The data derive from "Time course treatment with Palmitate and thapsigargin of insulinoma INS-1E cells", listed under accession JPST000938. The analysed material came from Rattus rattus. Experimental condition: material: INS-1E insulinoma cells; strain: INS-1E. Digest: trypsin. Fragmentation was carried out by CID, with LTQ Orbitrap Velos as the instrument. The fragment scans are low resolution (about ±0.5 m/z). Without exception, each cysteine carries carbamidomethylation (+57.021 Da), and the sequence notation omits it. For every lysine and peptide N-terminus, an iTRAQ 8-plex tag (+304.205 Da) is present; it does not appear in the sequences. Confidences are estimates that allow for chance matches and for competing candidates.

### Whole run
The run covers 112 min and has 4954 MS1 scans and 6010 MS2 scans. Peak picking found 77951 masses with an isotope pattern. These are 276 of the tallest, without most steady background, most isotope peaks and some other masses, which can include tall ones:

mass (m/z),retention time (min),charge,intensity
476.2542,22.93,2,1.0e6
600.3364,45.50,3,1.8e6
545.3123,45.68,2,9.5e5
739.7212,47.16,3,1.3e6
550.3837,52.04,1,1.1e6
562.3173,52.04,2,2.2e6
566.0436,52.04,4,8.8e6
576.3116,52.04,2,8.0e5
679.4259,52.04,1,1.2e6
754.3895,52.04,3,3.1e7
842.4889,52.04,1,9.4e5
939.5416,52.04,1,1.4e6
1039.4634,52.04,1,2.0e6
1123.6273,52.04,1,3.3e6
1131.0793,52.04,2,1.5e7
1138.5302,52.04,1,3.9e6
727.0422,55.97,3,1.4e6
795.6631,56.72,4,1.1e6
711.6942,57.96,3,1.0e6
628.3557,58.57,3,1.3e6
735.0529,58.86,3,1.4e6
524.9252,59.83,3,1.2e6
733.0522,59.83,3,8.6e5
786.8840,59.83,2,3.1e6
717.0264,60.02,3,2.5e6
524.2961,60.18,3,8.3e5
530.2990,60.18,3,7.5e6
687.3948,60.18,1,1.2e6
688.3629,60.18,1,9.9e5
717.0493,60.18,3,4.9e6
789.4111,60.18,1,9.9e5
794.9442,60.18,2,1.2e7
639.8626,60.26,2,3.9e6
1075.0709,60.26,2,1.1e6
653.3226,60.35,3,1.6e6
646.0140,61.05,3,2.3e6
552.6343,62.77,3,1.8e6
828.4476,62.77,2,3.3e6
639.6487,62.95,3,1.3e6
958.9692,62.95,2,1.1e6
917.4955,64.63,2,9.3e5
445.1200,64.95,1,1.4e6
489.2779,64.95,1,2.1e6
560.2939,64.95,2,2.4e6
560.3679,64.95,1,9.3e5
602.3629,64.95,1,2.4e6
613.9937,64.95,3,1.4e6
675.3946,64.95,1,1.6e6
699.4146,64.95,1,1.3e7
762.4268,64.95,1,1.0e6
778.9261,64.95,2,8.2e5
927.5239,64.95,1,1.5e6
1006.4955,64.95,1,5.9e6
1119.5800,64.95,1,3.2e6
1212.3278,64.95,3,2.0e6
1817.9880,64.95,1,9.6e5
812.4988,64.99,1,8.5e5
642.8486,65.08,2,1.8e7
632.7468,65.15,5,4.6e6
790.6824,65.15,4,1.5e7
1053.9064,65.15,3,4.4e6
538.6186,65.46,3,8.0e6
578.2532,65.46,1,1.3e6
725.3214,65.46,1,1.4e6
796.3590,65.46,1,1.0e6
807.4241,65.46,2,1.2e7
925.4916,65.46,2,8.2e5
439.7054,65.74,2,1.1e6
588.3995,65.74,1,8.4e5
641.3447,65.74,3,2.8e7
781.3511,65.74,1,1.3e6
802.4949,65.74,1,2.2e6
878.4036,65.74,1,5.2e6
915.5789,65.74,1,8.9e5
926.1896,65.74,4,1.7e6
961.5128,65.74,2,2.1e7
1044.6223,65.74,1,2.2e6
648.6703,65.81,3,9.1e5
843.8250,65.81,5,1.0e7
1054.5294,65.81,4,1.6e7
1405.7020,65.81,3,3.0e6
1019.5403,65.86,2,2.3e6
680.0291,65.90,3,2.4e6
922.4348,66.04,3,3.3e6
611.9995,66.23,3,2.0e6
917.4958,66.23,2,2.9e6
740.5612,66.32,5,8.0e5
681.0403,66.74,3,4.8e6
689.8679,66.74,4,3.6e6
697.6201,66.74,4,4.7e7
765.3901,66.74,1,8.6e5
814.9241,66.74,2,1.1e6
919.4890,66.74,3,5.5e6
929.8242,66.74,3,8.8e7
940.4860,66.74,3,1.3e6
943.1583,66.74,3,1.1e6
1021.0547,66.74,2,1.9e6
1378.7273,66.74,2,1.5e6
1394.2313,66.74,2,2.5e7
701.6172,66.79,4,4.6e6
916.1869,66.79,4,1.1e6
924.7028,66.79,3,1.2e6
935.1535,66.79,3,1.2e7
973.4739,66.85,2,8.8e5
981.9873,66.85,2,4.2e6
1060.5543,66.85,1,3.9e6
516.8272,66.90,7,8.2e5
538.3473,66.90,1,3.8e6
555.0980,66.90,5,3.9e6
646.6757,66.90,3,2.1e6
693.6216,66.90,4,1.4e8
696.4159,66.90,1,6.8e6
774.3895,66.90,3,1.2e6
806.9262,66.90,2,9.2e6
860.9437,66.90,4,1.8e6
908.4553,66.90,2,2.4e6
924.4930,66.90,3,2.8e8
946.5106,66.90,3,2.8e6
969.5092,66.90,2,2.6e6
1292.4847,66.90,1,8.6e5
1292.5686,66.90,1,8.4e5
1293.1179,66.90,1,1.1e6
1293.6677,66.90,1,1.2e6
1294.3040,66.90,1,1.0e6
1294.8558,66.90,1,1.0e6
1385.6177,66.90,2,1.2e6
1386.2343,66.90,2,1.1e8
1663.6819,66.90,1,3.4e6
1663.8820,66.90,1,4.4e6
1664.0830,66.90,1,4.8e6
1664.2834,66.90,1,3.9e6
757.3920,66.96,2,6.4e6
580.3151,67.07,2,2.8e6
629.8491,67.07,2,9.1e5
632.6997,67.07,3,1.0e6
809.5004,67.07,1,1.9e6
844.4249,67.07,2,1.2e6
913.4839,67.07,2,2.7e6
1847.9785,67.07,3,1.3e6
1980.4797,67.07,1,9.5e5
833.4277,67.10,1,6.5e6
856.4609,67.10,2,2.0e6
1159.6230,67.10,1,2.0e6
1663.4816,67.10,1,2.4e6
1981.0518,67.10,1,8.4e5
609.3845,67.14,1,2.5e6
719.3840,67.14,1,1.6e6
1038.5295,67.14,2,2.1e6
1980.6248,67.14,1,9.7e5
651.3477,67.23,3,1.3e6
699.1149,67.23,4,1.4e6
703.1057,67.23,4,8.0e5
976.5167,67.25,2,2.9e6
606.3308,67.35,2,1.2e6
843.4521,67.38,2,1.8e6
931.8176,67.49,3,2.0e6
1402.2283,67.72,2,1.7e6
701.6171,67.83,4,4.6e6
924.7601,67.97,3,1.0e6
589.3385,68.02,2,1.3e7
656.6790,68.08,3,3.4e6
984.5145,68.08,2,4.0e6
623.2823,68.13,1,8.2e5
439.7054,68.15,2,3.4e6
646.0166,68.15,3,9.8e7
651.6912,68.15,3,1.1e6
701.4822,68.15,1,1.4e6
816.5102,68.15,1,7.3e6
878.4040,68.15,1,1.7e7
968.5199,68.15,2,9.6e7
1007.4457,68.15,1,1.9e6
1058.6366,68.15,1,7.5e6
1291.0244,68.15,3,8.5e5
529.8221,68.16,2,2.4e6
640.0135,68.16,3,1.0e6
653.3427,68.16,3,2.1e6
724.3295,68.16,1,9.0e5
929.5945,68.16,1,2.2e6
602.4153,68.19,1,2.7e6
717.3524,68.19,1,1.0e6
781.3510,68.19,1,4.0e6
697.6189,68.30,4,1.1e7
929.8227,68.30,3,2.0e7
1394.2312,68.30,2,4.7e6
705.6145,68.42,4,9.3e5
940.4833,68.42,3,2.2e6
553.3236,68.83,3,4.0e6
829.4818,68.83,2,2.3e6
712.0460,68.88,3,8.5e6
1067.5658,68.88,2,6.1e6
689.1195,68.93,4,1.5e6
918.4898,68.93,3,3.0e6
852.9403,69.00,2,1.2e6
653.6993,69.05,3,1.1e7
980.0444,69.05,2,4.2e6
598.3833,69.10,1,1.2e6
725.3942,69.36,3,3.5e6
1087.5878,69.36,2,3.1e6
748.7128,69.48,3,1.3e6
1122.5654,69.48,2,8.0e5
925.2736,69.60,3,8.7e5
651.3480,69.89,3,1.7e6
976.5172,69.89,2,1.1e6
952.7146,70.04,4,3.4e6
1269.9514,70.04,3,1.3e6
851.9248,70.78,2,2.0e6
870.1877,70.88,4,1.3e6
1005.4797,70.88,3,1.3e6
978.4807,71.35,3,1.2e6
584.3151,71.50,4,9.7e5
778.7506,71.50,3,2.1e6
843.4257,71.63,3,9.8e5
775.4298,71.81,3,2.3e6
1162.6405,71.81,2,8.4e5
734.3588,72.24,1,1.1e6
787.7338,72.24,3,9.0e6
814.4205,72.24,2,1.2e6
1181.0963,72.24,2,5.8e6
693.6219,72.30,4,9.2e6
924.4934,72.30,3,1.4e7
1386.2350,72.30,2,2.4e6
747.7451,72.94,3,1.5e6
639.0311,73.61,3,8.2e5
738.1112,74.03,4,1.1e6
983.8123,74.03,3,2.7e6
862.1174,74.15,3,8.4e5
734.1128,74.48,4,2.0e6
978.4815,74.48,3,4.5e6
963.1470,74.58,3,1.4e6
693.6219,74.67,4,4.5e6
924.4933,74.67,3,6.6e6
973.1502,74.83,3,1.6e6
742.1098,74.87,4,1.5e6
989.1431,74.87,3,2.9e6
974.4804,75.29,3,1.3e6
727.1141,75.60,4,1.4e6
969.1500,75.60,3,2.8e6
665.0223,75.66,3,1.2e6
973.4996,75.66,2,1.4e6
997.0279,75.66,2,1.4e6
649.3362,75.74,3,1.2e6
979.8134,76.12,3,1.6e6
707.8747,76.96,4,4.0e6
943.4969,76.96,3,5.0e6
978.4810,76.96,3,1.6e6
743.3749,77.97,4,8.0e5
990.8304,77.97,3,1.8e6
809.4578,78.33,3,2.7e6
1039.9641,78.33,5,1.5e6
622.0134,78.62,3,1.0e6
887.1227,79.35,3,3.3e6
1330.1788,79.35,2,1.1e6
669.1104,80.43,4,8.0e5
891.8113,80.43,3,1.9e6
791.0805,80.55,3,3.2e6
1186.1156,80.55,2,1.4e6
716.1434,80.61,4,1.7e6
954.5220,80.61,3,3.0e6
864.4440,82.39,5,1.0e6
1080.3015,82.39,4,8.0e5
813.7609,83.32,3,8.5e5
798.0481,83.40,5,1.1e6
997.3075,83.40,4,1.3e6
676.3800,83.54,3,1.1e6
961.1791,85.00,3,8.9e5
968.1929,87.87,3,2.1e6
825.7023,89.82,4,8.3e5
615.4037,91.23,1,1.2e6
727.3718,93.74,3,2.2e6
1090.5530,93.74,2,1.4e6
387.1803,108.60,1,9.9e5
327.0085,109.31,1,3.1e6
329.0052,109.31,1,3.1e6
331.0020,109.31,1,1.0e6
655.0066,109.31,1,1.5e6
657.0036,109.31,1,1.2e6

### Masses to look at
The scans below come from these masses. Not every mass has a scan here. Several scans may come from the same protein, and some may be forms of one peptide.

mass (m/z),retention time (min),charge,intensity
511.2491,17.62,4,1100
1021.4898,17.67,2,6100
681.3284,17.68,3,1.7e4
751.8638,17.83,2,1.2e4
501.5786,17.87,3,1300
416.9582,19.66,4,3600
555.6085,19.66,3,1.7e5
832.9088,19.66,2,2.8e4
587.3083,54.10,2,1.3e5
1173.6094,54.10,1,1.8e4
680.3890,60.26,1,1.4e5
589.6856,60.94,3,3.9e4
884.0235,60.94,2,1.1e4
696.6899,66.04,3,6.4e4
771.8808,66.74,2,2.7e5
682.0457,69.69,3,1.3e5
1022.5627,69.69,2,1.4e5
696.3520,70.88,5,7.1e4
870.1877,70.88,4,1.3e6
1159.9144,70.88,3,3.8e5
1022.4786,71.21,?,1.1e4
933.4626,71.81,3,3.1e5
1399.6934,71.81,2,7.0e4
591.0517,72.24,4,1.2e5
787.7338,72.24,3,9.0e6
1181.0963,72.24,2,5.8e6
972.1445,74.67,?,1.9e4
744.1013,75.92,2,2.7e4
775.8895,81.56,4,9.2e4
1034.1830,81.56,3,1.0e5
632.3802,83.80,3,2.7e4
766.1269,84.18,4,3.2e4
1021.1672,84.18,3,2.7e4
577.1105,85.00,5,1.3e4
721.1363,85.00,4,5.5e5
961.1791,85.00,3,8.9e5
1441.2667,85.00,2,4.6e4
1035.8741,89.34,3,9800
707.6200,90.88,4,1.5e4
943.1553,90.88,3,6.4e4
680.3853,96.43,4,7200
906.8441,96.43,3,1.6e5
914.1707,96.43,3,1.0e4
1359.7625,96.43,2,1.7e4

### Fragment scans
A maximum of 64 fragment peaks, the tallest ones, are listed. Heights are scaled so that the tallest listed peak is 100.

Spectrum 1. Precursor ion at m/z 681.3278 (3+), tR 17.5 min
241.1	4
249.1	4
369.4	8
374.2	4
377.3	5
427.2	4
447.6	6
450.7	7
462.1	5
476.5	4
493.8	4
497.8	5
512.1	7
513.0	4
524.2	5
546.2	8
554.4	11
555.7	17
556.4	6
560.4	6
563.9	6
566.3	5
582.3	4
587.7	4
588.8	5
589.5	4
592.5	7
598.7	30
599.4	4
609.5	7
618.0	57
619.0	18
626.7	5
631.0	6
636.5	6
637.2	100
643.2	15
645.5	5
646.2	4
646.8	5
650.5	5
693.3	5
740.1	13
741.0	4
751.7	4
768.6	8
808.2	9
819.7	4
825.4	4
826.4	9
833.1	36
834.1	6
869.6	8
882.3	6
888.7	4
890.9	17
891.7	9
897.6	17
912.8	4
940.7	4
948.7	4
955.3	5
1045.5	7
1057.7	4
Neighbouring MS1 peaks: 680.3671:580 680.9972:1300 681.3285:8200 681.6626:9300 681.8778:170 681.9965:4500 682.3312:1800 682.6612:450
Labelled peaks:
- 249.1: y2
- 693.3: y6
- 808.2: y7
- 618.0: b5^2+
- 740.1: b7^2+
- 768.6: b8^2+
- 833.1: b9^2+
- 555.7: b9^3+
- 897.6: b10^2+
- 598.7: b10^3+
- 637.2: b11^3+
- 546.2: y5-18
Shortlist:
1) KREPDDEGEEDD (99%)
From: Acidic leucine-rich nuclear phosphoprotein 32 family member A (Anp32a, P49911, Rattus norvegicus) (or a close relative)

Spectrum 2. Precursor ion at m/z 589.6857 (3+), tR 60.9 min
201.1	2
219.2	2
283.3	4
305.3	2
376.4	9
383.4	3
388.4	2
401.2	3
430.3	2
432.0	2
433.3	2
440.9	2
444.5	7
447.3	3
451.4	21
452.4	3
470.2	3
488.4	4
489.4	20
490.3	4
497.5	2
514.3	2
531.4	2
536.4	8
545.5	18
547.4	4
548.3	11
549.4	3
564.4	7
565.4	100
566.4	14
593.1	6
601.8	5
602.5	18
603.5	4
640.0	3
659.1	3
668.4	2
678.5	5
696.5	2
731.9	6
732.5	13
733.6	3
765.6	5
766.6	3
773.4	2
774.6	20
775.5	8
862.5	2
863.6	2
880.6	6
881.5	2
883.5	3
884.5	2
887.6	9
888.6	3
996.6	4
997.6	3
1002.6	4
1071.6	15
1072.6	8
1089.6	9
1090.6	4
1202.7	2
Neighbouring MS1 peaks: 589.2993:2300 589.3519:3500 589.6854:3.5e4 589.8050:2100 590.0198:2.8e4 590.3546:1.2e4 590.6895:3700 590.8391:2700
Labelled peaks:
- 451.4: y1
- 565.4: y2
- 678.5: y3
- 765.6: y4
- 880.6: y5
- 440.9: y5^2+
- 497.5: y6^2+
- 640.0: y9^2+
- 696.5: y10^2+
- 376.4: b1
- 489.4: b2
- 602.5: b3
- 774.6: b5
- 887.6: b6
- 444.5: b6^2+
- 1002.6: b7
- 1089.6: b8
- 545.5: b8^2+
- 1202.7: b9
- 547.4: y2-18
- 548.3: y2-17
- 862.5: y5-18
- 1071.6: b8-18
- 536.4: b8-18^2+
- 452.4: y1 13C
- 490.3: b2 13C
- 549.4: y2-17 13C
- 566.4: y2 13C
- 603.5: b3 13C
- 766.6: y4 13C
- 775.5: b5 13C
- 881.5: y5 13C
- 888.6: b6 13C
- 1090.6: b8 13C
Shortlist:
1) AILN(+0.98)GIDSINK (95%)
From: Structural maintenance of chromosomes protein 3 (Smc3, P97690, Rattus norvegicus)

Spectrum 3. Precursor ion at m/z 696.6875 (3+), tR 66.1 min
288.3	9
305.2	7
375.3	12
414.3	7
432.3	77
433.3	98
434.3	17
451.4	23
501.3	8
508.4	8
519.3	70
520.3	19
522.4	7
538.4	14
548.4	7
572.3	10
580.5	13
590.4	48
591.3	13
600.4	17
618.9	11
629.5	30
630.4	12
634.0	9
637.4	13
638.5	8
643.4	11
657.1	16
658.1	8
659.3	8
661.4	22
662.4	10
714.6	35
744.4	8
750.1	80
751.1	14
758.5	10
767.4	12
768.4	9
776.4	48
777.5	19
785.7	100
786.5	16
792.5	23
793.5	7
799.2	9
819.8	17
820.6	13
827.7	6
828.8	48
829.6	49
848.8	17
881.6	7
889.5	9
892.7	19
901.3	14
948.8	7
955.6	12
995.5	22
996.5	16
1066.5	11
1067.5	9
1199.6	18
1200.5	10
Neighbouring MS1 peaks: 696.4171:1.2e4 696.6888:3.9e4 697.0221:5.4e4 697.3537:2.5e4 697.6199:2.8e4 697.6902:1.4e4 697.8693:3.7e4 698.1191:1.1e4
Labelled peaks:
- 288.3: y2
- 375.3: y3
- 432.3: y4
- 519.3: y5
- 590.4: y6
- 661.4: y7
- 776.4: y8
- 889.5: y9
- 433.3: b1
- 629.5: b3
- 792.5: b4
- 955.6: b5
- 1199.6: b7
- 657.1: b8^2+
- 714.6: b9^2+
- 750.1: b10^2+
- 785.7: b11^2+
- 901.3: b14^2+
- 414.3: y4-18
- 572.3: y6-18
- 643.4: y7-18
- 758.5: y8-18
- 948.8: b15-18^2+
- 828.8: b12^2+ or y15^2+
- 434.3: b1 13C
- 520.3: y5 13C
- 591.3: y6 13C
- 630.4: b3 13C
- 662.4: y7 13C
- 777.5: y8 13C
- 793.5: b4 13C
- 1200.5: b7 13C
Shortlist:
1) QPVYYDELDAASGSLR (99%)
From: Pleckstrin homology domain containing A6 (Plekha6, A0A8I6AI30, Rattus norvegicus)

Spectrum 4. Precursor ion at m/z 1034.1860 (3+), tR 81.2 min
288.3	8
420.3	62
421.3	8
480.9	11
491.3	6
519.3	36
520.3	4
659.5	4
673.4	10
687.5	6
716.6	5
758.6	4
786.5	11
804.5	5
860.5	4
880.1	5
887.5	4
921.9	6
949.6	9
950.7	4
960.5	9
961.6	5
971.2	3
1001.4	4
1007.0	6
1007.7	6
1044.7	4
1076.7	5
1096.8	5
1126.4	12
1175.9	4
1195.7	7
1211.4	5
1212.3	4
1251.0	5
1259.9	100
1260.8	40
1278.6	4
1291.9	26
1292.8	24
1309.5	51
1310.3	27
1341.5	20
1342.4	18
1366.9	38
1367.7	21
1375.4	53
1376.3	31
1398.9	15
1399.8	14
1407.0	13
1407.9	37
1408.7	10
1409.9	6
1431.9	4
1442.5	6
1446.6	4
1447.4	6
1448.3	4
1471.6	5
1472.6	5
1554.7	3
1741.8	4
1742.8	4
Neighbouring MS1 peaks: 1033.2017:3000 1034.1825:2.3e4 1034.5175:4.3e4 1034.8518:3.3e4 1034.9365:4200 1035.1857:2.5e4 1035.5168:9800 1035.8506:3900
Labelled peaks:
- 288.3: y2
- 804.5: y6
- 960.5: y7
- 480.9: y7^2+
- 1431.9: y11
- 716.6: y11^2+
- 880.1: y14^2+
- 1076.7: y17^2+
- 1291.9: y21^2+
- 1341.5: y22^2+
- 420.3: b1
- 519.3: b2
- 687.5: b4
- 786.5: b5
- 949.6: b6
- 1195.7: b8
- 1407.0: b21^2+
- 673.4: y5-18
- 1398.9: b21-17^2+
- 491.3: a2
- 659.5: a4
- 421.3: b1 13C
- 520.3: b2 13C
- 950.7: b6 13C
- 961.6: y7 13C
Shortlist:
1) DVPAVYFVM(+15.99)PTEENIDRLCQDLR (99%)
From: Sec1 family domain-containing protein 1 (Scfd1, Q62991, Rattus norvegicus)

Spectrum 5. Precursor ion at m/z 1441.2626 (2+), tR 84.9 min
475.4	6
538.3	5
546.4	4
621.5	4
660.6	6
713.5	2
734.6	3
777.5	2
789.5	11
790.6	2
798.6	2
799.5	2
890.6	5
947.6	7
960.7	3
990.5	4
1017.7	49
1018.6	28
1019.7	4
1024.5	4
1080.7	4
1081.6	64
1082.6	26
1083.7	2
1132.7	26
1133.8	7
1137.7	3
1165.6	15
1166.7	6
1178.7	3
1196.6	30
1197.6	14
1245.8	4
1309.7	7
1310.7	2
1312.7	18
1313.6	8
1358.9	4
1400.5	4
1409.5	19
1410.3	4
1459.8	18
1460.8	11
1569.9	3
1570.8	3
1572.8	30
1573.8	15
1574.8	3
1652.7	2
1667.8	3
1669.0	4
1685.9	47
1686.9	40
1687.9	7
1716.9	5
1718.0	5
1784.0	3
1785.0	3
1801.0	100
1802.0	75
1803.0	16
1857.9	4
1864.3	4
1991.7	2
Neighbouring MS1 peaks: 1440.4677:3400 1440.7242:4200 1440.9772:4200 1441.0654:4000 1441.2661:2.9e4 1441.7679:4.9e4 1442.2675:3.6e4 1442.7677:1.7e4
Labelled peaks:
- 538.3: y2
- 798.6: y4
- 1024.5: y6
- 1081.6: y7
- 1196.6: y8
- 1309.7: y9
- 1569.9: y11
- 1716.9: y12
- 475.4: b2
- 546.4: b3
- 789.5: b5
- 890.6: b6
- 947.6: b7
- 1165.6: b9
- 1312.7: b10
- 1459.8: b11
- 1572.8: b12
- 1685.9: b13
- 1801.0: b14
- 1857.9: b15
- 1178.7: y8-18
- 1669.0: b13-17
- 1784.0: b14-17
- 990.5: a8
- 1137.7: a9
- 790.6: b5 13C
- 1082.6: y7 13C
- 1166.7: b9 13C
- 1197.6: y8 13C
- 1310.7: y9 13C
- 1313.6: b10 13C
- 1460.8: b11 13C
- 1570.8: y11 13C
- 1573.8: b12 13C
- 1686.9: b13 13C
- 1718.0: y12 13C
- 1785.0: b14-17 13C
- 1802.0: b14 13C
Shortlist:
1) AVANETGAFFFLIN(+0.98)GPEIM(+15.99)SK (95%)
From: Transitional endoplasmic reticulum ATPase (Vcp, P46462, Rattus norvegicus)

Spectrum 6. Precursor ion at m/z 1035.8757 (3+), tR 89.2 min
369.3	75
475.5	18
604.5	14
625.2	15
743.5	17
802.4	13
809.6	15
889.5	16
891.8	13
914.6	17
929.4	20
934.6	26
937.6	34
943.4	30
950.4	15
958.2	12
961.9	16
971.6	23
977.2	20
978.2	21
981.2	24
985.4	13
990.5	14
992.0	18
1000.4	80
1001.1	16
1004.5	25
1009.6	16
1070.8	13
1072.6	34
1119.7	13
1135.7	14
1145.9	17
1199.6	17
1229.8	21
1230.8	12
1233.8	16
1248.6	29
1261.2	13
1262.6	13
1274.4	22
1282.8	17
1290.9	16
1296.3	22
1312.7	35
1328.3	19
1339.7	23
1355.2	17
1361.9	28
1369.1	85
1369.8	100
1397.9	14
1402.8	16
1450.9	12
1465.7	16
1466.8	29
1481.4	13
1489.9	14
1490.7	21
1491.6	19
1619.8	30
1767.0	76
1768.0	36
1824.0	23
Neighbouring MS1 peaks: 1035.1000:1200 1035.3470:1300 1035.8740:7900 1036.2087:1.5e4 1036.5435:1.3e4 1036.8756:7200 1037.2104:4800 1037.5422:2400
Labelled peaks:
- 369.3: y3
- 743.5: y6
- 943.4: y8
- 1072.6: y9
- 1282.8: y11
- 1339.7: y12
- 929.4: y16^2+
- 1135.7: b8
- 1248.6: b9
- 1361.9: b10
- 1490.7: b11
- 1619.8: b12
- 1767.0: b13
- 1824.0: b14
- 1312.7: b21^2+
- 1369.1: b22^2+
- 1491.6: b11 13C
- 1768.0: b13 13C
Shortlist:
1) TTQQDVASLLEEFGPIESINM(+15.99)IPPR (99%)
From: SR-related and CTD-associated factor 4 (Scaf4, Q63627, Rattus norvegicus)

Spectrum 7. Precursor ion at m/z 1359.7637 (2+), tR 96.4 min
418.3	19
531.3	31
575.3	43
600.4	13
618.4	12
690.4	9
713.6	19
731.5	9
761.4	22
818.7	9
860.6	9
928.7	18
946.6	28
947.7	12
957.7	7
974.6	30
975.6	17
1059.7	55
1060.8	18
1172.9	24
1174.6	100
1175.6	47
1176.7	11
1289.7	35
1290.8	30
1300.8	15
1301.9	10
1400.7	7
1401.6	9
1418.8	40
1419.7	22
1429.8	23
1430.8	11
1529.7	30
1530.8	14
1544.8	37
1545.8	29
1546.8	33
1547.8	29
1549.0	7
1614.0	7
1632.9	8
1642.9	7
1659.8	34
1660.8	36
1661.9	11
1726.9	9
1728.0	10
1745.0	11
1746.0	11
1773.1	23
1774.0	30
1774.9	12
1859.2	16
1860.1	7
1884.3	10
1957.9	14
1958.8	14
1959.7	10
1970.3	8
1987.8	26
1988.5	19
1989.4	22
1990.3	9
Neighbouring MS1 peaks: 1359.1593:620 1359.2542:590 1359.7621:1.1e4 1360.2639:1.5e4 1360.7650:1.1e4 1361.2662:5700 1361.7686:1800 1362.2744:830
Labelled peaks:
- 575.3: y5
- 690.4: y6
- 761.4: y7
- 860.6: y8
- 974.6: y9
- 1174.6: y11
- 1289.7: y12
- 1418.8: y13
- 1546.8: y14
- 1659.8: y15
- 1773.1: y16
- 418.3: b1
- 531.3: b2
- 618.4: b3
- 731.5: b4
- 818.7: b5
- 946.6: b6
- 1059.7: b7
- 1172.9: b8
- 1300.8: b9
- 1429.8: b10
- 1544.8: b11
- 1745.0: b13
- 1859.2: b14
- 957.7: y9-17
- 1400.7: y13-18
- 1529.7: y14-17
- 1642.9: y15-17
- 600.4: b3-18
- 713.6: b4-18
- 928.7: b6-18
- 1614.0: b12-18
- 1726.9: b13-18
- 1728.0: b13-17
- 947.7: b6 13C
- 975.6: y9 13C
- 1060.8: b7 13C
- 1175.6: y11 13C
- 1290.8: y12 13C
- 1301.9: b9 13C
- 1419.7: y13 13C
- 1430.8: b10 13C
- 1530.8: y14-17 13C
- 1545.8: b11 13C
- 1547.8: y14 13C
- 1660.8: y15 13C
- 1746.0: b13 13C
- 1774.0: y16 13C
- 1860.1: b14 13C
Shortlist:
1) IISLSQLLQEDSLNVADLSSLR (99%)
From: Proteasome activator complex subunit 2 (Psme2, Q63798, Rattus norvegicus)

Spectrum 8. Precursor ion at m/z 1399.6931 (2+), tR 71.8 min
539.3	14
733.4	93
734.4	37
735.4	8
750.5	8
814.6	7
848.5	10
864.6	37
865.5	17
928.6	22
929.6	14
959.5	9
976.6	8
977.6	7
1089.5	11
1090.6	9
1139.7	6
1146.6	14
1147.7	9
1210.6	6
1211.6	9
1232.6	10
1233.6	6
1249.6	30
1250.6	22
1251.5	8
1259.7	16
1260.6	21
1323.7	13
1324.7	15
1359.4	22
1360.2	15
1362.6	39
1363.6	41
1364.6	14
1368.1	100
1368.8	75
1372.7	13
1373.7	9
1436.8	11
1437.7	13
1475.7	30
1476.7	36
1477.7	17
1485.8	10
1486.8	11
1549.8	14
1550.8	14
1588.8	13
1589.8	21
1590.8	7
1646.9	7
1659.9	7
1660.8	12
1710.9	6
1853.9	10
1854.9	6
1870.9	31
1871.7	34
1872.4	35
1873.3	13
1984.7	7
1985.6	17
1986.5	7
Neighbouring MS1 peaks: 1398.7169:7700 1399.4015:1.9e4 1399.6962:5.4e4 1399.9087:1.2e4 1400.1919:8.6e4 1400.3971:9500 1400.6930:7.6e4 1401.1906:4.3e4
Labelled peaks:
- 733.4: y7
- 848.5: y8
- 976.6: y9
- 1089.5: y10
- 1249.6: y11
- 1362.6: y12
- 1475.7: y13
- 1588.8: y14
- 1659.9: y15
- 1870.9: y17
- 539.3: b2
- 928.6: b5
- 1139.7: b7
- 1210.6: b8
- 1323.7: b9
- 1436.8: b10
- 1549.8: b11
- 1232.6: y11-17
- 1853.9: y17-17
- 734.4: y7 13C
- 929.6: b5 13C
- 1090.6: y10 13C
- 1233.6: y11-17 13C
- 1250.6: y11 13C
- 1363.6: y12 13C
- 1550.8: b11 13C
- 1854.9: y17-17 13C
Shortlist:
1) AYM(+15.99)QNPNAIILCIQDGSVDAER (99%)
From: Dynamin-like GTPase OPA1, mitochondrial (Opa1, Q2TA68, Rattus norvegicus)

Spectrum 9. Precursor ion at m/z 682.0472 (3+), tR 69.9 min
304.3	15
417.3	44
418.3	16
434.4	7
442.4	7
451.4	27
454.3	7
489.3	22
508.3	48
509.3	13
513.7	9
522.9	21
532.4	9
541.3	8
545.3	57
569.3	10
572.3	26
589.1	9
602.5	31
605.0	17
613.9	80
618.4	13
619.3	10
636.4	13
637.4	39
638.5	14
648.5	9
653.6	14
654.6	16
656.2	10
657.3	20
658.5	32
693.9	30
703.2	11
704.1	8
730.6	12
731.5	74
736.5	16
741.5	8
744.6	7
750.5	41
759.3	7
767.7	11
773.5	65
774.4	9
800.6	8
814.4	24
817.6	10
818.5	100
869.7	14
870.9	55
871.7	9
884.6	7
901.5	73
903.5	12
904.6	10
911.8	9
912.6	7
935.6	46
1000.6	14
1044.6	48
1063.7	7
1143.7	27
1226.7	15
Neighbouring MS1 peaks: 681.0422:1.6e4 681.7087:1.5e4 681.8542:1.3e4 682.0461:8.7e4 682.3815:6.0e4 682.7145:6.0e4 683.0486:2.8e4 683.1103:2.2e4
Labelled peaks:
- 304.3: y2
- 417.3: y3
- 545.3: y4
- 658.5: y5
- 773.5: y6
- 901.5: y7
- 451.4: y7^2+
- 1000.6: y8
- 1226.7: y10
- 613.9: y10^2+
- 657.3: y11^2+
- 489.3: b2
- 602.5: b3
- 731.5: b4
- 818.5: b5
- 1044.6: b7
- 522.9: b7^2+
- 1143.7: b8
- 572.3: b8^2+
- 636.4: b9^2+
- 693.9: b10^2+
- 750.5: b11^2+
- 870.9: b13^2+
- 935.6: b14^2+
- 884.6: y7-17
- 442.4: y7-18^2+
- 605.0: y10-18^2+
- 648.5: y11-18^2+
- 800.6: b5-18
- 741.5: b11-18^2+
- 774.4: y6 13C
Shortlist:
1) LALESPEVQDLQLER (99%)
From: Vacuolar protein sorting 37C (Yeast) (Predicted) (Vps37c, M0R461, Rattus norvegicus)

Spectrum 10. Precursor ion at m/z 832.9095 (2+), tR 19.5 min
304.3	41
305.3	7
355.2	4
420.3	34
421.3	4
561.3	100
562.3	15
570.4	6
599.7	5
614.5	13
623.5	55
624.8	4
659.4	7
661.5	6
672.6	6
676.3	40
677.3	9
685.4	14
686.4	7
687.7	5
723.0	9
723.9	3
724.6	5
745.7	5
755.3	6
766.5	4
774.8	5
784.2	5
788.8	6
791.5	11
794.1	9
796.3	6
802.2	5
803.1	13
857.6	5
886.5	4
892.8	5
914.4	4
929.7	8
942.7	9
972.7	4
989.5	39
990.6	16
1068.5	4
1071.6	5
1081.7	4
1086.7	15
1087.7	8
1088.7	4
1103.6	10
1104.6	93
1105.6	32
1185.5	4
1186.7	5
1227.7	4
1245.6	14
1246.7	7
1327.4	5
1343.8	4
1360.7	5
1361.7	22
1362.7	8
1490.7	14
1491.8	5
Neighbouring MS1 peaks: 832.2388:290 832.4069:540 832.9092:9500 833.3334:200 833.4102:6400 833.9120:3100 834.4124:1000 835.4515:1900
Labelled peaks:
- 304.3: y2
- 561.3: y5
- 676.3: y6
- 791.5: y7
- 1245.6: y11
- 623.5: y11^2+
- 420.3: b1
- 661.5: b3
- 989.5: b6
- 1104.6: b7
- 1361.7: b10
- 1490.7: b11
- 659.4: y6-17
- 1227.7: y11-18
- 614.5: y11-18^2+
- 857.6: b5-17
- 972.7: b6-17
- 1086.7: b7-18
- 1343.8: b10-18
- 421.3: b1 13C
- 562.3: y5 13C
- 677.3: y6 13C
- 990.6: b6 13C
- 1087.7: b7-18 13C
- 1105.6: b7 13C
- 1246.7: y11 13C
- 1362.7: b10 13C
- 1491.8: b11 13C
Shortlist:
1) DLQGRDDAGEER (99%)
From: Myosin heavy chain 14 (Myh14, A0A8I6A9A3, Rattus norvegicus)

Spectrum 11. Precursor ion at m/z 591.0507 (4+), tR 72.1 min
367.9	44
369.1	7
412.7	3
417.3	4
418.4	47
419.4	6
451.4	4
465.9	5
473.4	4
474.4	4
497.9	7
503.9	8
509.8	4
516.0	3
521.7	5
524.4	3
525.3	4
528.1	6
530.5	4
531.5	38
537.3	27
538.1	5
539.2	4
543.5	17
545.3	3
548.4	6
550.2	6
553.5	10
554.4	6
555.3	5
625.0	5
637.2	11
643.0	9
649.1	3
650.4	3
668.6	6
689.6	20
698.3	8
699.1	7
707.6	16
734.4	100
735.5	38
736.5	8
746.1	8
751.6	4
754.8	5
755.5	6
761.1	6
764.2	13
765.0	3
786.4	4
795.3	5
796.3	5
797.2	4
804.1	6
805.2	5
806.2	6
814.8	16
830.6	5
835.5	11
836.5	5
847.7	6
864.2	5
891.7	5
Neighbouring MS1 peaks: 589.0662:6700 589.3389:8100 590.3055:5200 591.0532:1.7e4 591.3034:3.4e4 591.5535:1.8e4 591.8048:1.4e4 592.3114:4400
Labelled peaks:
- 734.4: y6
- 367.9: y6^2+
- 835.5: y7
- 418.4: b1
- 668.6: b3
- 755.5: b4
- 643.0: b9^2+
- 707.6: b10^2+
- 764.2: b11^2+
- 814.8: b12^2+
- 698.3: b10-18^2+
- 553.5: a2
- 735.5: y6 13C
- 836.5: y7 13C
Shortlist:
1) LYSSSDDVIELTPSNFNR (99%)
From: Protein disulfide-isomerase A6 (Pdia6, Q63081, Rattus norvegicus)

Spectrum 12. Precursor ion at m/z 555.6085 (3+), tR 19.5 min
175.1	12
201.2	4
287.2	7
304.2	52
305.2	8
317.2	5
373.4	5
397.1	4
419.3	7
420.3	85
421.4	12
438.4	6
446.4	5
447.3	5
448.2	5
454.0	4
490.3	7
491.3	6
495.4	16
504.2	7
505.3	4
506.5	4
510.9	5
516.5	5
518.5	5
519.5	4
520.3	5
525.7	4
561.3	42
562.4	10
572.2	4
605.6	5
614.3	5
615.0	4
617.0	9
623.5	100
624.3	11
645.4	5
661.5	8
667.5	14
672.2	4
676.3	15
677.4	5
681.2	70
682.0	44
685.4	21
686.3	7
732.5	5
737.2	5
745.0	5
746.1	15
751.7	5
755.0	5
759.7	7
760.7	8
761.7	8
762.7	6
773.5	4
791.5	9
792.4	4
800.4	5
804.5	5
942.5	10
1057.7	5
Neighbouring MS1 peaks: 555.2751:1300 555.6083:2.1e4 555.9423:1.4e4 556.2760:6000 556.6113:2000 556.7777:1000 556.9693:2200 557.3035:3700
Same neutral mass as scan 10, in a different charge state and at about the same time. Shared peaks include that scan's b1, b3, y2, y5, y6, y7 and y11^2+.
Labelled peaks:
- 175.1: y1
- 304.2: y2
- 490.3: y4
- 561.3: y5
- 676.3: y6
- 791.5: y7
- 623.5: y11^2+
- 420.3: b1
- 661.5: b3
- 495.4: b6^2+
- 617.0: b9^2+
- 681.2: b10^2+
- 746.1: b11^2+
- 287.2: y2-17
- 421.4: b1 13C
- 562.4: y5 13C
- 677.4: y6 13C
- 792.4: y7 13C
Shortlist:
1) DLQGRDDAGEER (99%)
From: Myosin heavy chain 14 (Myh14, A0A8I6A9A3, Rattus norvegicus)

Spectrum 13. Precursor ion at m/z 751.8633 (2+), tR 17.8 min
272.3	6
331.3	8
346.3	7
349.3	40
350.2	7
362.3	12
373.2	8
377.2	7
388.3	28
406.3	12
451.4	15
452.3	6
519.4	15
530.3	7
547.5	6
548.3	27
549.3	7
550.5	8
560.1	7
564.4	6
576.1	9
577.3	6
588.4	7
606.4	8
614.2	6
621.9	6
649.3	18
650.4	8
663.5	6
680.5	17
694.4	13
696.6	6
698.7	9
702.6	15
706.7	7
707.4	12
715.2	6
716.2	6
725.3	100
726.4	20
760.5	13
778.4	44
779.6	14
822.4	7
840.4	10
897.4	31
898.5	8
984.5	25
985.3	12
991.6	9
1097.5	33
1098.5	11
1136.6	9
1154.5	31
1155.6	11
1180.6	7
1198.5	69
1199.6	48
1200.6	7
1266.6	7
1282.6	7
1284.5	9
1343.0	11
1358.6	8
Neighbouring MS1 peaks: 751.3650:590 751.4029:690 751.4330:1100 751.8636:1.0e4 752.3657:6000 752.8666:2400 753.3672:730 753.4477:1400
Labelled peaks:
- 349.3: y3
- 725.3: y7
- 840.4: y8
- 897.4: y9
- 984.5: y10
- 1097.5: y11
- 406.3: b1
- 519.4: b2
- 606.4: b3
- 663.5: b4
- 778.4: b5
- 1154.5: b9
- 331.3: y3-18
- 707.4: y7-18
- 822.4: y8-18
- 588.4: b3-18
- 760.5: b5-18
- 1136.6: b9-18
- 350.2: y3 13C
- 726.4: y7 13C
- 779.6: b5 13C
- 898.5: y9 13C
- 985.3: y10 13C
- 1098.5: y11 13C
- 1155.6: b9 13C
Shortlist:
1) TLSGDSSSDSSR (99%)
From: [histone H3]-dimethyl-L-lysine(36) demethylase (Kdm2a, A6HYX1, Rattus norvegicus)

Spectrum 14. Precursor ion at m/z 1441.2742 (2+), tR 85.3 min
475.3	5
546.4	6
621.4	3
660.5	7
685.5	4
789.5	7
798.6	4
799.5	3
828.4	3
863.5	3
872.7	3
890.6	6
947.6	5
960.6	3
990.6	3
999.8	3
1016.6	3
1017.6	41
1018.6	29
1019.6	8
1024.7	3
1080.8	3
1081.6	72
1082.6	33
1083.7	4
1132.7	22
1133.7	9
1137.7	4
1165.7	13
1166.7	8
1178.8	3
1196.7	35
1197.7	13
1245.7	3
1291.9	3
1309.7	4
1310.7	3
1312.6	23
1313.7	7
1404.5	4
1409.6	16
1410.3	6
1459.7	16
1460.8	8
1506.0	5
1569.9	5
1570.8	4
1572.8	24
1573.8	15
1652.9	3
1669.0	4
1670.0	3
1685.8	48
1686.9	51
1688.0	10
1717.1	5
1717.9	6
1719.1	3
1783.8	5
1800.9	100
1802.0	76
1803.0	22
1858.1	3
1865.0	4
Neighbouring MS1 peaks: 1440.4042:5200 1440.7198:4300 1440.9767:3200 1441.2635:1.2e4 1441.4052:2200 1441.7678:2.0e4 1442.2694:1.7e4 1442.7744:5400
Same precursor as scan 5 and at about the same time. Recurring here: that scan's b14, b15, y4, y6, y7, y8, y9 and y11.
Labelled peaks:
- 685.5: y3
- 798.6: y4
- 1024.7: y6
- 1081.6: y7
- 1196.7: y8
- 1309.7: y9
- 1569.9: y11
- 475.3: b2
- 546.4: b3
- 660.5: b4
- 789.5: b5
- 890.6: b6
- 947.6: b7
- 1018.6: b8
- 1165.7: b9
- 1312.6: b10
- 1459.7: b11
- 1572.8: b12
- 1685.8: b13
- 1800.9: b14
- 1858.1: b15
- 1669.0: b13-17
- 990.6: a8
- 1137.7: a9
- 1019.6: b8 13C
- 1082.6: y7 13C
- 1166.7: b9 13C
- 1197.7: y8 13C
- 1310.7: y9 13C
- 1313.7: b10 13C
- 1460.8: b11 13C
- 1570.8: y11 13C
- 1573.8: b12 13C
- 1670.0: b13-17 13C
- 1686.9: b13 13C
- 1802.0: b14 13C
Shortlist:
1) AVANETGAFFFLIN(+0.98)GPEIM(+15.99)SK (90%)
From: Transitional endoplasmic reticulum ATPase (Vcp, P46462, Rattus norvegicus)

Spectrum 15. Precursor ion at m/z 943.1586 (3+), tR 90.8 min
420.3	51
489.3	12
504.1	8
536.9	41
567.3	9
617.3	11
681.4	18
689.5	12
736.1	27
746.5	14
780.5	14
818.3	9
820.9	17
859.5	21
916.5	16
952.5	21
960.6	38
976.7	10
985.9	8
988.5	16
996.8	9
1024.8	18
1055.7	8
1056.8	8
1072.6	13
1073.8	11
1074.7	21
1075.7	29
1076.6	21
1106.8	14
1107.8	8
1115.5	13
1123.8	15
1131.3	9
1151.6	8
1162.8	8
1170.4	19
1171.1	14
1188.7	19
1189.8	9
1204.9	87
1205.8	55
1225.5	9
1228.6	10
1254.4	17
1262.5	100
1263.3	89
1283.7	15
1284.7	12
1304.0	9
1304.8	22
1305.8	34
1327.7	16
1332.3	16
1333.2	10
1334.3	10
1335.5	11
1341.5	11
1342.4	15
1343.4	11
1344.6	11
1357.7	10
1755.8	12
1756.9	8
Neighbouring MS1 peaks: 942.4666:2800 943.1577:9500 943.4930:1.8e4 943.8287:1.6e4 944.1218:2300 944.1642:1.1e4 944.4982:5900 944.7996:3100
Labelled peaks:
- 489.3: y4
- 689.5: y6
- 916.5: y8
- 1072.6: y9
- 536.9: y9^2+
- 736.1: y13^2+
- 1024.8: y18^2+
- 1131.3: y20^2+
- 1204.9: y21^2+
- 420.3: b1
- 567.3: b2
- 681.4: b3
- 780.5: b4
- 952.5: b6
- 1115.5: b7
- 1228.6: b8
- 1357.7: b9
- 820.9: b12^2+
- 1755.8: b13
- 1170.4: b18^2+
- 1283.7: b20^2+ or y11-17
- 1073.8: y9 13C
- 1756.9: b13 13C
Shortlist:
1) DFNVGDYIEAVLDRNLAENISR (99%)
From: Glycogen phosphorylase, brain form (Pygb, P53534, Rattus norvegicus)

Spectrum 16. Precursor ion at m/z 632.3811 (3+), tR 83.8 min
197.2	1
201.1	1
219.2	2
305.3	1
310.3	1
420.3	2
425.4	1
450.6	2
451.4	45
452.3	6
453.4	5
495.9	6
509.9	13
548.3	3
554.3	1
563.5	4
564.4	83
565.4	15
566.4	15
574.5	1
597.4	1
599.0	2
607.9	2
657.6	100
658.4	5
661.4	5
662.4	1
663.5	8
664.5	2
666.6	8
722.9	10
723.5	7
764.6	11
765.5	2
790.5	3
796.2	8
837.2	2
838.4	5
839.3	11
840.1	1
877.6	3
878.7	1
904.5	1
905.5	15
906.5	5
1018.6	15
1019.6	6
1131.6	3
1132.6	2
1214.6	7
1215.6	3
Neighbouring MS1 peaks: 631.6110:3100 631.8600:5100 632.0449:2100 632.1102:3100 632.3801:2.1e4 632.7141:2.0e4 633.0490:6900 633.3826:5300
Labelled peaks:
- 451.4: y1
- 564.4: y2
- 663.5: y3
- 764.6: y4
- 877.6: y5
- 495.9: y6^2+
- 420.3: b1
- 548.3: b3
- 661.4: b4
- 790.5: b5
- 905.5: b6
- 1018.6: b7
- 509.9: b7^2+
- 1131.6: b8
- 666.6: b10^2+
- 722.9: b11^2+
- 1214.6: b9-18
- 657.6: b10-18^2+
- 452.3: y1 13C
- 565.4: y2 13C
- 662.4: b4 13C
- 664.5: y3 13C
- 765.5: y4 13C
- 878.7: y5 13C
- 906.5: b6 13C
- 1019.6: b7 13C
- 1132.6: b8 13C
- 1215.6: b9-18 13C
Shortlist:
1) DGAIEDIITVLK (99%)
From: Formin-like 3 (Fmnl3, A0A8I6ART4, Rattus norvegicus)

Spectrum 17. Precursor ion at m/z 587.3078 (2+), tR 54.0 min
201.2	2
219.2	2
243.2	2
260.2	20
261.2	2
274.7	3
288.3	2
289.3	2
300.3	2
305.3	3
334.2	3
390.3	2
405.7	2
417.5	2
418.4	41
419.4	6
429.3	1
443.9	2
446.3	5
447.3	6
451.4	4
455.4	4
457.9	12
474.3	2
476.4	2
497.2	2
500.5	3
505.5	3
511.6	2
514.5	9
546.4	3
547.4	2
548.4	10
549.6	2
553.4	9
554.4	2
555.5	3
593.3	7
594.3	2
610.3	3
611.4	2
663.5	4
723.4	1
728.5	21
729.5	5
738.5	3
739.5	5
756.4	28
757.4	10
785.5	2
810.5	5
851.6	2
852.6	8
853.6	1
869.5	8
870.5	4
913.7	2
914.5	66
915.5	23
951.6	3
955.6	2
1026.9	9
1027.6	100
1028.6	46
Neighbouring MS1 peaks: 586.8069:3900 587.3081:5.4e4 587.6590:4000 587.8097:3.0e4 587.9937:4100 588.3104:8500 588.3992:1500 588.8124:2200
Labelled peaks:
- 260.2: y2
- 446.3: y4
- 593.3: y5
- 756.4: y6
- 418.4: b1
- 728.5: b3
- 785.5: b4
- 914.5: b5
- 1027.6: b6
- 738.5: y6-18
- 390.3: a1
- 553.4: a2
- 419.4: b1 13C
- 594.3: y5 13C
- 729.5: b3 13C
- 757.4: y6 13C
- 915.5: b5 13C
- 1028.6: b6 13C
Shortlist:
1) LYM(+15.99)GEIQ (99%)
From: U5 small nuclear ribonucleoprotein 40 kDa protein (Snrnp40, D4A944, Rattus norvegicus)

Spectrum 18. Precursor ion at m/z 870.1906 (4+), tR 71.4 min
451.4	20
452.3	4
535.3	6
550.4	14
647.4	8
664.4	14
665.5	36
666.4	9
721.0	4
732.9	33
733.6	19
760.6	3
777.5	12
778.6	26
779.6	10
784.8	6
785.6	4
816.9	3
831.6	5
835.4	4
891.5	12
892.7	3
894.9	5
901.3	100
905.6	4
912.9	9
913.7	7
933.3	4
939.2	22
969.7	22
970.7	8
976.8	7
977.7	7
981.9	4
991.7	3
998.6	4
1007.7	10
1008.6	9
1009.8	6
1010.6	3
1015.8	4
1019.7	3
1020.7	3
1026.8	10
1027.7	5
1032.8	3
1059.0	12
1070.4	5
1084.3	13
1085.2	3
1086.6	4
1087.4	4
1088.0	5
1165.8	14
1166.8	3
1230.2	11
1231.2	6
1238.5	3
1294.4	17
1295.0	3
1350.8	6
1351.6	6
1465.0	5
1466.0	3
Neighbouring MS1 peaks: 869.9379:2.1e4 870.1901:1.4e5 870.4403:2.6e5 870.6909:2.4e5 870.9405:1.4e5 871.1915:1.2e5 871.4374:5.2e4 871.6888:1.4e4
Labelled peaks:
- 451.4: y1
- 550.4: y2
- 665.5: y3
- 778.6: y4
- 721.0: b9^2+
- 912.9: b12^2+
- 969.7: b13^2+
- 1026.8: b14^2+
- 1230.2: b17^2+
- 1294.4: b18^2+
- 1350.8: b19^2+
- 1465.0: b21^2+
- 760.6: y4-18
- 891.5: y5 or y12^2+
- 1084.3: b15^2+ or y15-18^2+
- 1165.8: b16^2+ or b7
- 452.3: y1 13C
- 666.4: y3 13C
- 779.6: y4 13C
Shortlist:
1) EM(+15.99)AEIRDQM(+15.99)QQQLNDYEQLLDVK (99%)
From: Lamin-B1 (Lmnb1, P70615, Rattus norvegicus)

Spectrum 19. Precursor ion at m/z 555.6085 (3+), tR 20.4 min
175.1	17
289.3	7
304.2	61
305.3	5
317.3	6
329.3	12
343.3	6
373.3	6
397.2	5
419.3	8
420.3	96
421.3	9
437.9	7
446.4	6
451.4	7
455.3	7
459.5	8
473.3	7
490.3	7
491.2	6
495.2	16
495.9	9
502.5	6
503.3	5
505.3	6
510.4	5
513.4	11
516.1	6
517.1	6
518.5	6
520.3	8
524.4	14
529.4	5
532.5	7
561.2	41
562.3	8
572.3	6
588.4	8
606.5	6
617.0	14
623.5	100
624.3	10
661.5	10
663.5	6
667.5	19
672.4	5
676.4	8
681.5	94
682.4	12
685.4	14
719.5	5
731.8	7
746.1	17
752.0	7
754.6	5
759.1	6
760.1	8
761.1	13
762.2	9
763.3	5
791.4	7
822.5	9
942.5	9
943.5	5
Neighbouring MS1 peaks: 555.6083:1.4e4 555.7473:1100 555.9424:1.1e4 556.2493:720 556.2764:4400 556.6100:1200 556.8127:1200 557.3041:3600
The same precursor as scan 12. Recurring here: that scan's b11^2+, y1, y2, y4, y5, y6, y7 and y11^2+.
Labelled peaks:
- 175.1: y1
- 304.2: y2
- 490.3: y4
- 561.2: y5
- 676.4: y6
- 791.4: y7
- 623.5: y11^2+
- 420.3: b1
- 661.5: b3
- 495.2: b6^2+
- 588.4: b8^2+
- 617.0: b9^2+
- 681.5: b10^2+
- 746.1: b11^2+
- 473.3: y4-17
- 505.3: a2
- 421.3: b1 13C
- 562.3: y5 13C
Shortlist:
1) DLQGRDDAGEER (99%)
From: Myosin heavy chain 14 (Myh14, A0A8I6A9A3, Rattus norvegicus)

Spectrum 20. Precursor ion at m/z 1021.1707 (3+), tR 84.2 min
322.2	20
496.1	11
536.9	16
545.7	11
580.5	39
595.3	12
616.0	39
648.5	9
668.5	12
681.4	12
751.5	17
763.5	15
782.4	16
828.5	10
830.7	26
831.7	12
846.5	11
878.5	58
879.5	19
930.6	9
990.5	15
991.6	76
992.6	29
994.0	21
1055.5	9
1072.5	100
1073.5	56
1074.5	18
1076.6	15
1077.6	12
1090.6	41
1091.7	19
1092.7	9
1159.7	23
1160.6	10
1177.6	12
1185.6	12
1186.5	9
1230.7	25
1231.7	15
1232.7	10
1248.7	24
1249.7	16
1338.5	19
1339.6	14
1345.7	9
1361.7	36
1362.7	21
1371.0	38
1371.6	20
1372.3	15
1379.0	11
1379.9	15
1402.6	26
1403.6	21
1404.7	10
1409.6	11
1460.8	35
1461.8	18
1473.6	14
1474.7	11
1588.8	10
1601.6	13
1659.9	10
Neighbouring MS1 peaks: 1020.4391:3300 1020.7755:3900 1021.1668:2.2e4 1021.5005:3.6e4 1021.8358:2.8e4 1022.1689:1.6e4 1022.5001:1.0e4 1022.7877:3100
Labelled peaks:
- 322.2: y2
- 595.3: y5
- 846.5: y7
- 1072.5: y9
- 536.9: y9^2+
- 1185.6: y10
- 1345.7: y11
- 1402.6: y12
- 1473.6: y13
- 1601.6: y14
- 648.5: b3
- 763.5: b4
- 878.5: b5
- 991.6: b6
- 1090.6: b7
- 1177.6: b8
- 1248.7: b9
- 1361.7: b10
- 1460.8: b11
- 1588.8: b12
- 1659.9: b13
- 830.7: b13^2+
- 1371.0: b23^2+
- 1159.7: b8-18
- 1230.7: b9-18
- 879.5: b5 13C
- 992.6: b6 13C
- 1073.5: y9 13C
- 1091.7: b7 13C
- 1160.6: b8-18 13C
- 1186.5: y10 13C
- 1231.7: b9-18 13C
- 1249.7: b9 13C
- 1362.7: b10 13C
- 1403.6: y12 13C
- 1461.8: b11 13C
- 1474.7: y13 13C
Shortlist:
1) TIEDDLVSALVQAGCIPENHGTDM(+15.99)R (99%)
From: Pseudouridylate synthase 1 homolog (Pus1, Q4KM92, Rattus norvegicus)

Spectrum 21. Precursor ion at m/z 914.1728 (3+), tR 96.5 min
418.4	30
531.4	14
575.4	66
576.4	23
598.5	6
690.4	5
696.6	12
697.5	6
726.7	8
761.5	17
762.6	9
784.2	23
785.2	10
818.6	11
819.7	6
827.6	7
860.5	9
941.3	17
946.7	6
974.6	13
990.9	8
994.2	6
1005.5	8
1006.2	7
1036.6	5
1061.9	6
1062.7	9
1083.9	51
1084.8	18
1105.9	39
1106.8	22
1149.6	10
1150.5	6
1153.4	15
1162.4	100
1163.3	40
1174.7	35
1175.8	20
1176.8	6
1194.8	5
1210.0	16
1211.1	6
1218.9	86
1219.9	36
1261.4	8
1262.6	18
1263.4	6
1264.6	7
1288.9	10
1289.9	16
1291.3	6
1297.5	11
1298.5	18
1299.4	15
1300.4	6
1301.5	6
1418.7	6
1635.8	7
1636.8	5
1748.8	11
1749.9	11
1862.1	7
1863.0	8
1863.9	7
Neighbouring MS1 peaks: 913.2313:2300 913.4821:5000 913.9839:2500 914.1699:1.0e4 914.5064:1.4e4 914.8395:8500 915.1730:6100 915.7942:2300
Against scan 7, this peptide measures about 21.98 Da heavier. The peaks in common include that scan's b5, b6, y5, y6, y7, y8, y9 and y11.
Labelled peaks:
- 575.4: y5
- 690.4: y6
- 761.5: y7
- 860.5: y8
- 974.6: y9
- 1174.7: y11
- 1005.5: y18^2+
- 1105.9: y20^2+
- 1162.4: y21^2+
- 418.4: b1
- 531.4: b2
- 818.6: b5
- 946.7: b6
- 784.2: b11^2+
- 827.6: b12^2+
- 941.3: b14^2+
- 1083.9: b17^2+
- 1153.4: y21-18^2+
- 576.4: y5 13C
- 762.6: y7 13C
- 819.7: b5 13C
- 1175.8: y11 13C
Shortlist:
1) IISLSQLLQEDSLNVADLSSLR, carrying a sodium ion in place of a proton (+21.982 Da) at an undetermined site (90%)
From: Proteasome activator complex subunit 2 (Psme2, Q63798, Rattus norvegicus)

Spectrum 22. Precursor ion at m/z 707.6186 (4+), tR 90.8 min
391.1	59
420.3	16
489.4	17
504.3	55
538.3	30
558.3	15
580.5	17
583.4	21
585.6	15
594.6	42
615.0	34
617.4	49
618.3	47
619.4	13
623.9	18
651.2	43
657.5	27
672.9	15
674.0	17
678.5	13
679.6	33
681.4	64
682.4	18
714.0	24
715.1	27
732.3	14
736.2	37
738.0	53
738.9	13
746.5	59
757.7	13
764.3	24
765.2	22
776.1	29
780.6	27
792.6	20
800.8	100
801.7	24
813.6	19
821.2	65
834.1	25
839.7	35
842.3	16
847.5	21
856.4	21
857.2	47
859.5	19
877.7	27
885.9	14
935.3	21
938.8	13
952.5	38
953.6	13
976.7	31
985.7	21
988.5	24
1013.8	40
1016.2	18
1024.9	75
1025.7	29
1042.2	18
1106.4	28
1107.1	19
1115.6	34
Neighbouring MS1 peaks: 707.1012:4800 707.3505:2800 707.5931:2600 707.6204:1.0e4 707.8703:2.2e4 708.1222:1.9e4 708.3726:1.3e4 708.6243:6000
The same neutral mass as scan 15, at another charge and at about the same time. The peaks in common include scan 15's b3, b4, b6, b7, b12^2+, y4, y13^2+ and y18^2+.
Labelled peaks:
- 489.4: y4
- 594.6: y10^2+
- 651.2: y11^2+
- 736.2: y13^2+
- 800.8: y14^2+
- 857.2: y15^2+
- 938.8: y16^2+
- 1024.9: y18^2+
- 420.3: b1
- 681.4: b3
- 780.6: b4
- 952.5: b6
- 1115.6: b7
- 821.2: b12^2+
- 1013.8: b15^2+
- 682.4: b3 13C
- 953.6: b6 13C
Shortlist:
1) DFNVGDYIEAVLDRNLAENISR (99%)
From: Glycogen phosphorylase, brain form (Pygb, P53534, Rattus norvegicus)

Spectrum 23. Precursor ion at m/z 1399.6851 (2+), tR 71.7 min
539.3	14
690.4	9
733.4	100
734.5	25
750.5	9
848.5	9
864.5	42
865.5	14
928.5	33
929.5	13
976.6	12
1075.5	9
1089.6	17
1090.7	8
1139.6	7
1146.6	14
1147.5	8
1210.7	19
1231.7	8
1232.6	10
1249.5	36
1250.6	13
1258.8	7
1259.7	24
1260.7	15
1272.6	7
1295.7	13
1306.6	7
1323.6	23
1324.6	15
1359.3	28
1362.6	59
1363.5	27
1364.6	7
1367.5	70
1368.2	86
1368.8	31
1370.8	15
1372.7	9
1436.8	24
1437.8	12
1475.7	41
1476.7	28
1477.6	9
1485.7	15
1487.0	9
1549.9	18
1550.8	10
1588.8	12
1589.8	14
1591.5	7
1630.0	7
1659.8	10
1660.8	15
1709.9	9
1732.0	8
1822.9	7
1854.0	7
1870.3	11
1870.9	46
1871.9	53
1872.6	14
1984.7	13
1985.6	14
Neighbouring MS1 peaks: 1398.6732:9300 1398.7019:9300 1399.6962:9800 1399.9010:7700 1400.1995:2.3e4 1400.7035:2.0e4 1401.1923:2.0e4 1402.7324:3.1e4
Same precursor as scan 8 and at about the same time. Recurring here: scan 8's y9, y10, y11, y12, y13, y14, y15 and y17.
Labelled peaks:
- 733.4: y7
- 848.5: y8
- 976.6: y9
- 1089.6: y10
- 1249.5: y11
- 1362.6: y12
- 1475.7: y13
- 1588.8: y14
- 1659.8: y15
- 1870.9: y17
- 539.3: b2
- 928.5: b5
- 1139.6: b7
- 1210.7: b8
- 1323.6: b9
- 1436.8: b10
- 1549.9: b11
- 1709.9: b12
- 1822.9: b13
- 1231.7: y11-18
- 1232.6: y11-17
- 1854.0: y17-17
- 1306.6: b9-17
- 1295.7: a9
- 734.5: y7 13C
- 929.5: b5 13C
- 1090.7: y10 13C
- 1250.6: y11 13C
- 1324.6: b9 13C
- 1363.5: y12 13C
- 1437.8: b10 13C
- 1476.7: y13 13C
- 1550.8: b11 13C
- 1589.8: y14 13C
- 1871.9: y17 13C
Shortlist:
1) AYM(+15.99)QNPNAIILCIQDGSVDAER (99%)
From: Dynamin-like GTPase OPA1, mitochondrial (Opa1, Q2TA68, Rattus norvegicus)

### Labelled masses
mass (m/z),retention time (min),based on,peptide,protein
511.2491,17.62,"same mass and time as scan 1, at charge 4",KREPDDEGEEDD,Anp32a (or a close relative)
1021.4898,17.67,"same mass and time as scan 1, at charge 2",KREPDDEGEEDD,Anp32a (or a close relative)
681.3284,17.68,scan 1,KREPDDEGEEDD,Anp32a (or a close relative)
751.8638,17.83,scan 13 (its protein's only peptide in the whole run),TLSGDSSSDSSR,Kdm2a (rests on one peptide)
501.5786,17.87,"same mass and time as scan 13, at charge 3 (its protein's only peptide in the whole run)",TLSGDSSSDSSR,Kdm2a (rests on one peptide)
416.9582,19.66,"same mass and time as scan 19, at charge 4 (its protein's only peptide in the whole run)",DLQGRDDAGEER,Myh14 (rests on one peptide)
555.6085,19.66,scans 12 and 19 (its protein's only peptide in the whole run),DLQGRDDAGEER,Myh14 (rests on one peptide)
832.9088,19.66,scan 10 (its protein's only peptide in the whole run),DLQGRDDAGEER,Myh14 (rests on one peptide)
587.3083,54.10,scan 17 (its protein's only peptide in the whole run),LYM(+15.99)GEIQ,Snrnp40 (rests on one peptide)
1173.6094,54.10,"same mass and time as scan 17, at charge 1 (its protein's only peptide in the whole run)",LYM(+15.99)GEIQ,Snrnp40 (rests on one peptide)
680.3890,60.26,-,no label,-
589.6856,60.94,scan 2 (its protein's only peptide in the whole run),AILN(+0.98)GIDSINK,Smc3 (rests on one peptide)
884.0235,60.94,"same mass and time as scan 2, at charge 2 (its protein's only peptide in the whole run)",AILN(+0.98)GIDSINK,Smc3 (rests on one peptide)
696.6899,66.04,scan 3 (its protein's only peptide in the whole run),QPVYYDELDAASGSLR,Plekha6 (rests on one peptide)
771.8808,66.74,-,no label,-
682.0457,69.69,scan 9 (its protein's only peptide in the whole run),LALESPEVQDLQLER,Vps37c (rests on one peptide)
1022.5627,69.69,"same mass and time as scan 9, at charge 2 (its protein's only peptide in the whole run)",LALESPEVQDLQLER,Vps37c (rests on one peptide)
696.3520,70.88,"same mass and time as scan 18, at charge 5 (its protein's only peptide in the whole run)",EM(+15.99)AEIRDQM(+15.99)QQQLNDYEQLLDVK,Lmnb1 (rests on one peptide)
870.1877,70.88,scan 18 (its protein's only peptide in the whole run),EM(+15.99)AEIRDQM(+15.99)QQQLNDYEQLLDVK,Lmnb1 (rests on one peptide)
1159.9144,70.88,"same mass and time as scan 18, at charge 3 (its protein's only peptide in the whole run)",EM(+15.99)AEIRDQM(+15.99)QQQLNDYEQLLDVK,Lmnb1 (rests on one peptide)
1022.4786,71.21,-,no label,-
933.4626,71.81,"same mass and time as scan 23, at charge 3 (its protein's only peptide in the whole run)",AYM(+15.99)QNPNAIILCIQDGSVDAER,Opa1 (rests on one peptide)
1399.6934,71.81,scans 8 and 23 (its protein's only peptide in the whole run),AYM(+15.99)QNPNAIILCIQDGSVDAER,Opa1 (rests on one peptide)
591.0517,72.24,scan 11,LYSSSDDVIELTPSNFNR,Pdia6
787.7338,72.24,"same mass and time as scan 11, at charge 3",LYSSSDDVIELTPSNFNR,Pdia6
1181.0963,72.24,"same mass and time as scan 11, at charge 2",LYSSSDDVIELTPSNFNR,Pdia6
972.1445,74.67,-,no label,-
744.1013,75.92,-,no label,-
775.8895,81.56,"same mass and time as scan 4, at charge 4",DVPAVYFVM(+15.99)PTEENIDRLCQDLR,Scfd1
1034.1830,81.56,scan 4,DVPAVYFVM(+15.99)PTEENIDRLCQDLR,Scfd1
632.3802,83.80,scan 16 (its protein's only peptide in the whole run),DGAIEDIITVLK,Fmnl3 (rests on one peptide)
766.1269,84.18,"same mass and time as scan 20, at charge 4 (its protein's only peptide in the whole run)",TIEDDLVSALVQAGCIPENHGTDM(+15.99)R,Pus1 (rests on one peptide)
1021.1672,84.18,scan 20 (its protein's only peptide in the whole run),TIEDDLVSALVQAGCIPENHGTDM(+15.99)R,Pus1 (rests on one peptide)
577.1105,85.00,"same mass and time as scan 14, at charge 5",AVANETGAFFFLIN(+0.98)GPEIM(+15.99)SK,Vcp
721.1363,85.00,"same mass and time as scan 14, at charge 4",AVANETGAFFFLIN(+0.98)GPEIM(+15.99)SK,Vcp
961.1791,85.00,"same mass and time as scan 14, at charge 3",AVANETGAFFFLIN(+0.98)GPEIM(+15.99)SK,Vcp
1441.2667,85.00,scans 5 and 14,AVANETGAFFFLIN(+0.98)GPEIM(+15.99)SK,Vcp
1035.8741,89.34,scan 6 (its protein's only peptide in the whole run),TTQQDVASLLEEFGPIESINM(+15.99)IPPR,Scaf4 (rests on one peptide)
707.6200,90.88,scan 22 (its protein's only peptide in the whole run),DFNVGDYIEAVLDRNLAENISR,Pygb (rests on one peptide)
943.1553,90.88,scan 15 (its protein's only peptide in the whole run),DFNVGDYIEAVLDRNLAENISR,Pygb (rests on one peptide)
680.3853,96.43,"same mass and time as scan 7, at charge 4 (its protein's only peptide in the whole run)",IISLSQLLQEDSLNVADLSSLR,Psme2 (rests on one peptide)
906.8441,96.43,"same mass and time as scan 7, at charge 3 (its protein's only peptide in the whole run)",IISLSQLLQEDSLNVADLSSLR,Psme2 (rests on one peptide)
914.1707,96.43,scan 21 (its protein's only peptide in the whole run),IISLSQLLQEDSLNVADLSSLR with a sodium ion in place of a proton (+21.982 Da); the site is not settled,Psme2 (rests on one peptide)
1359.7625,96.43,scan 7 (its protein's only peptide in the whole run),IISLSQLLQEDSLNVADLSSLR,Psme2 (rests on one peptide)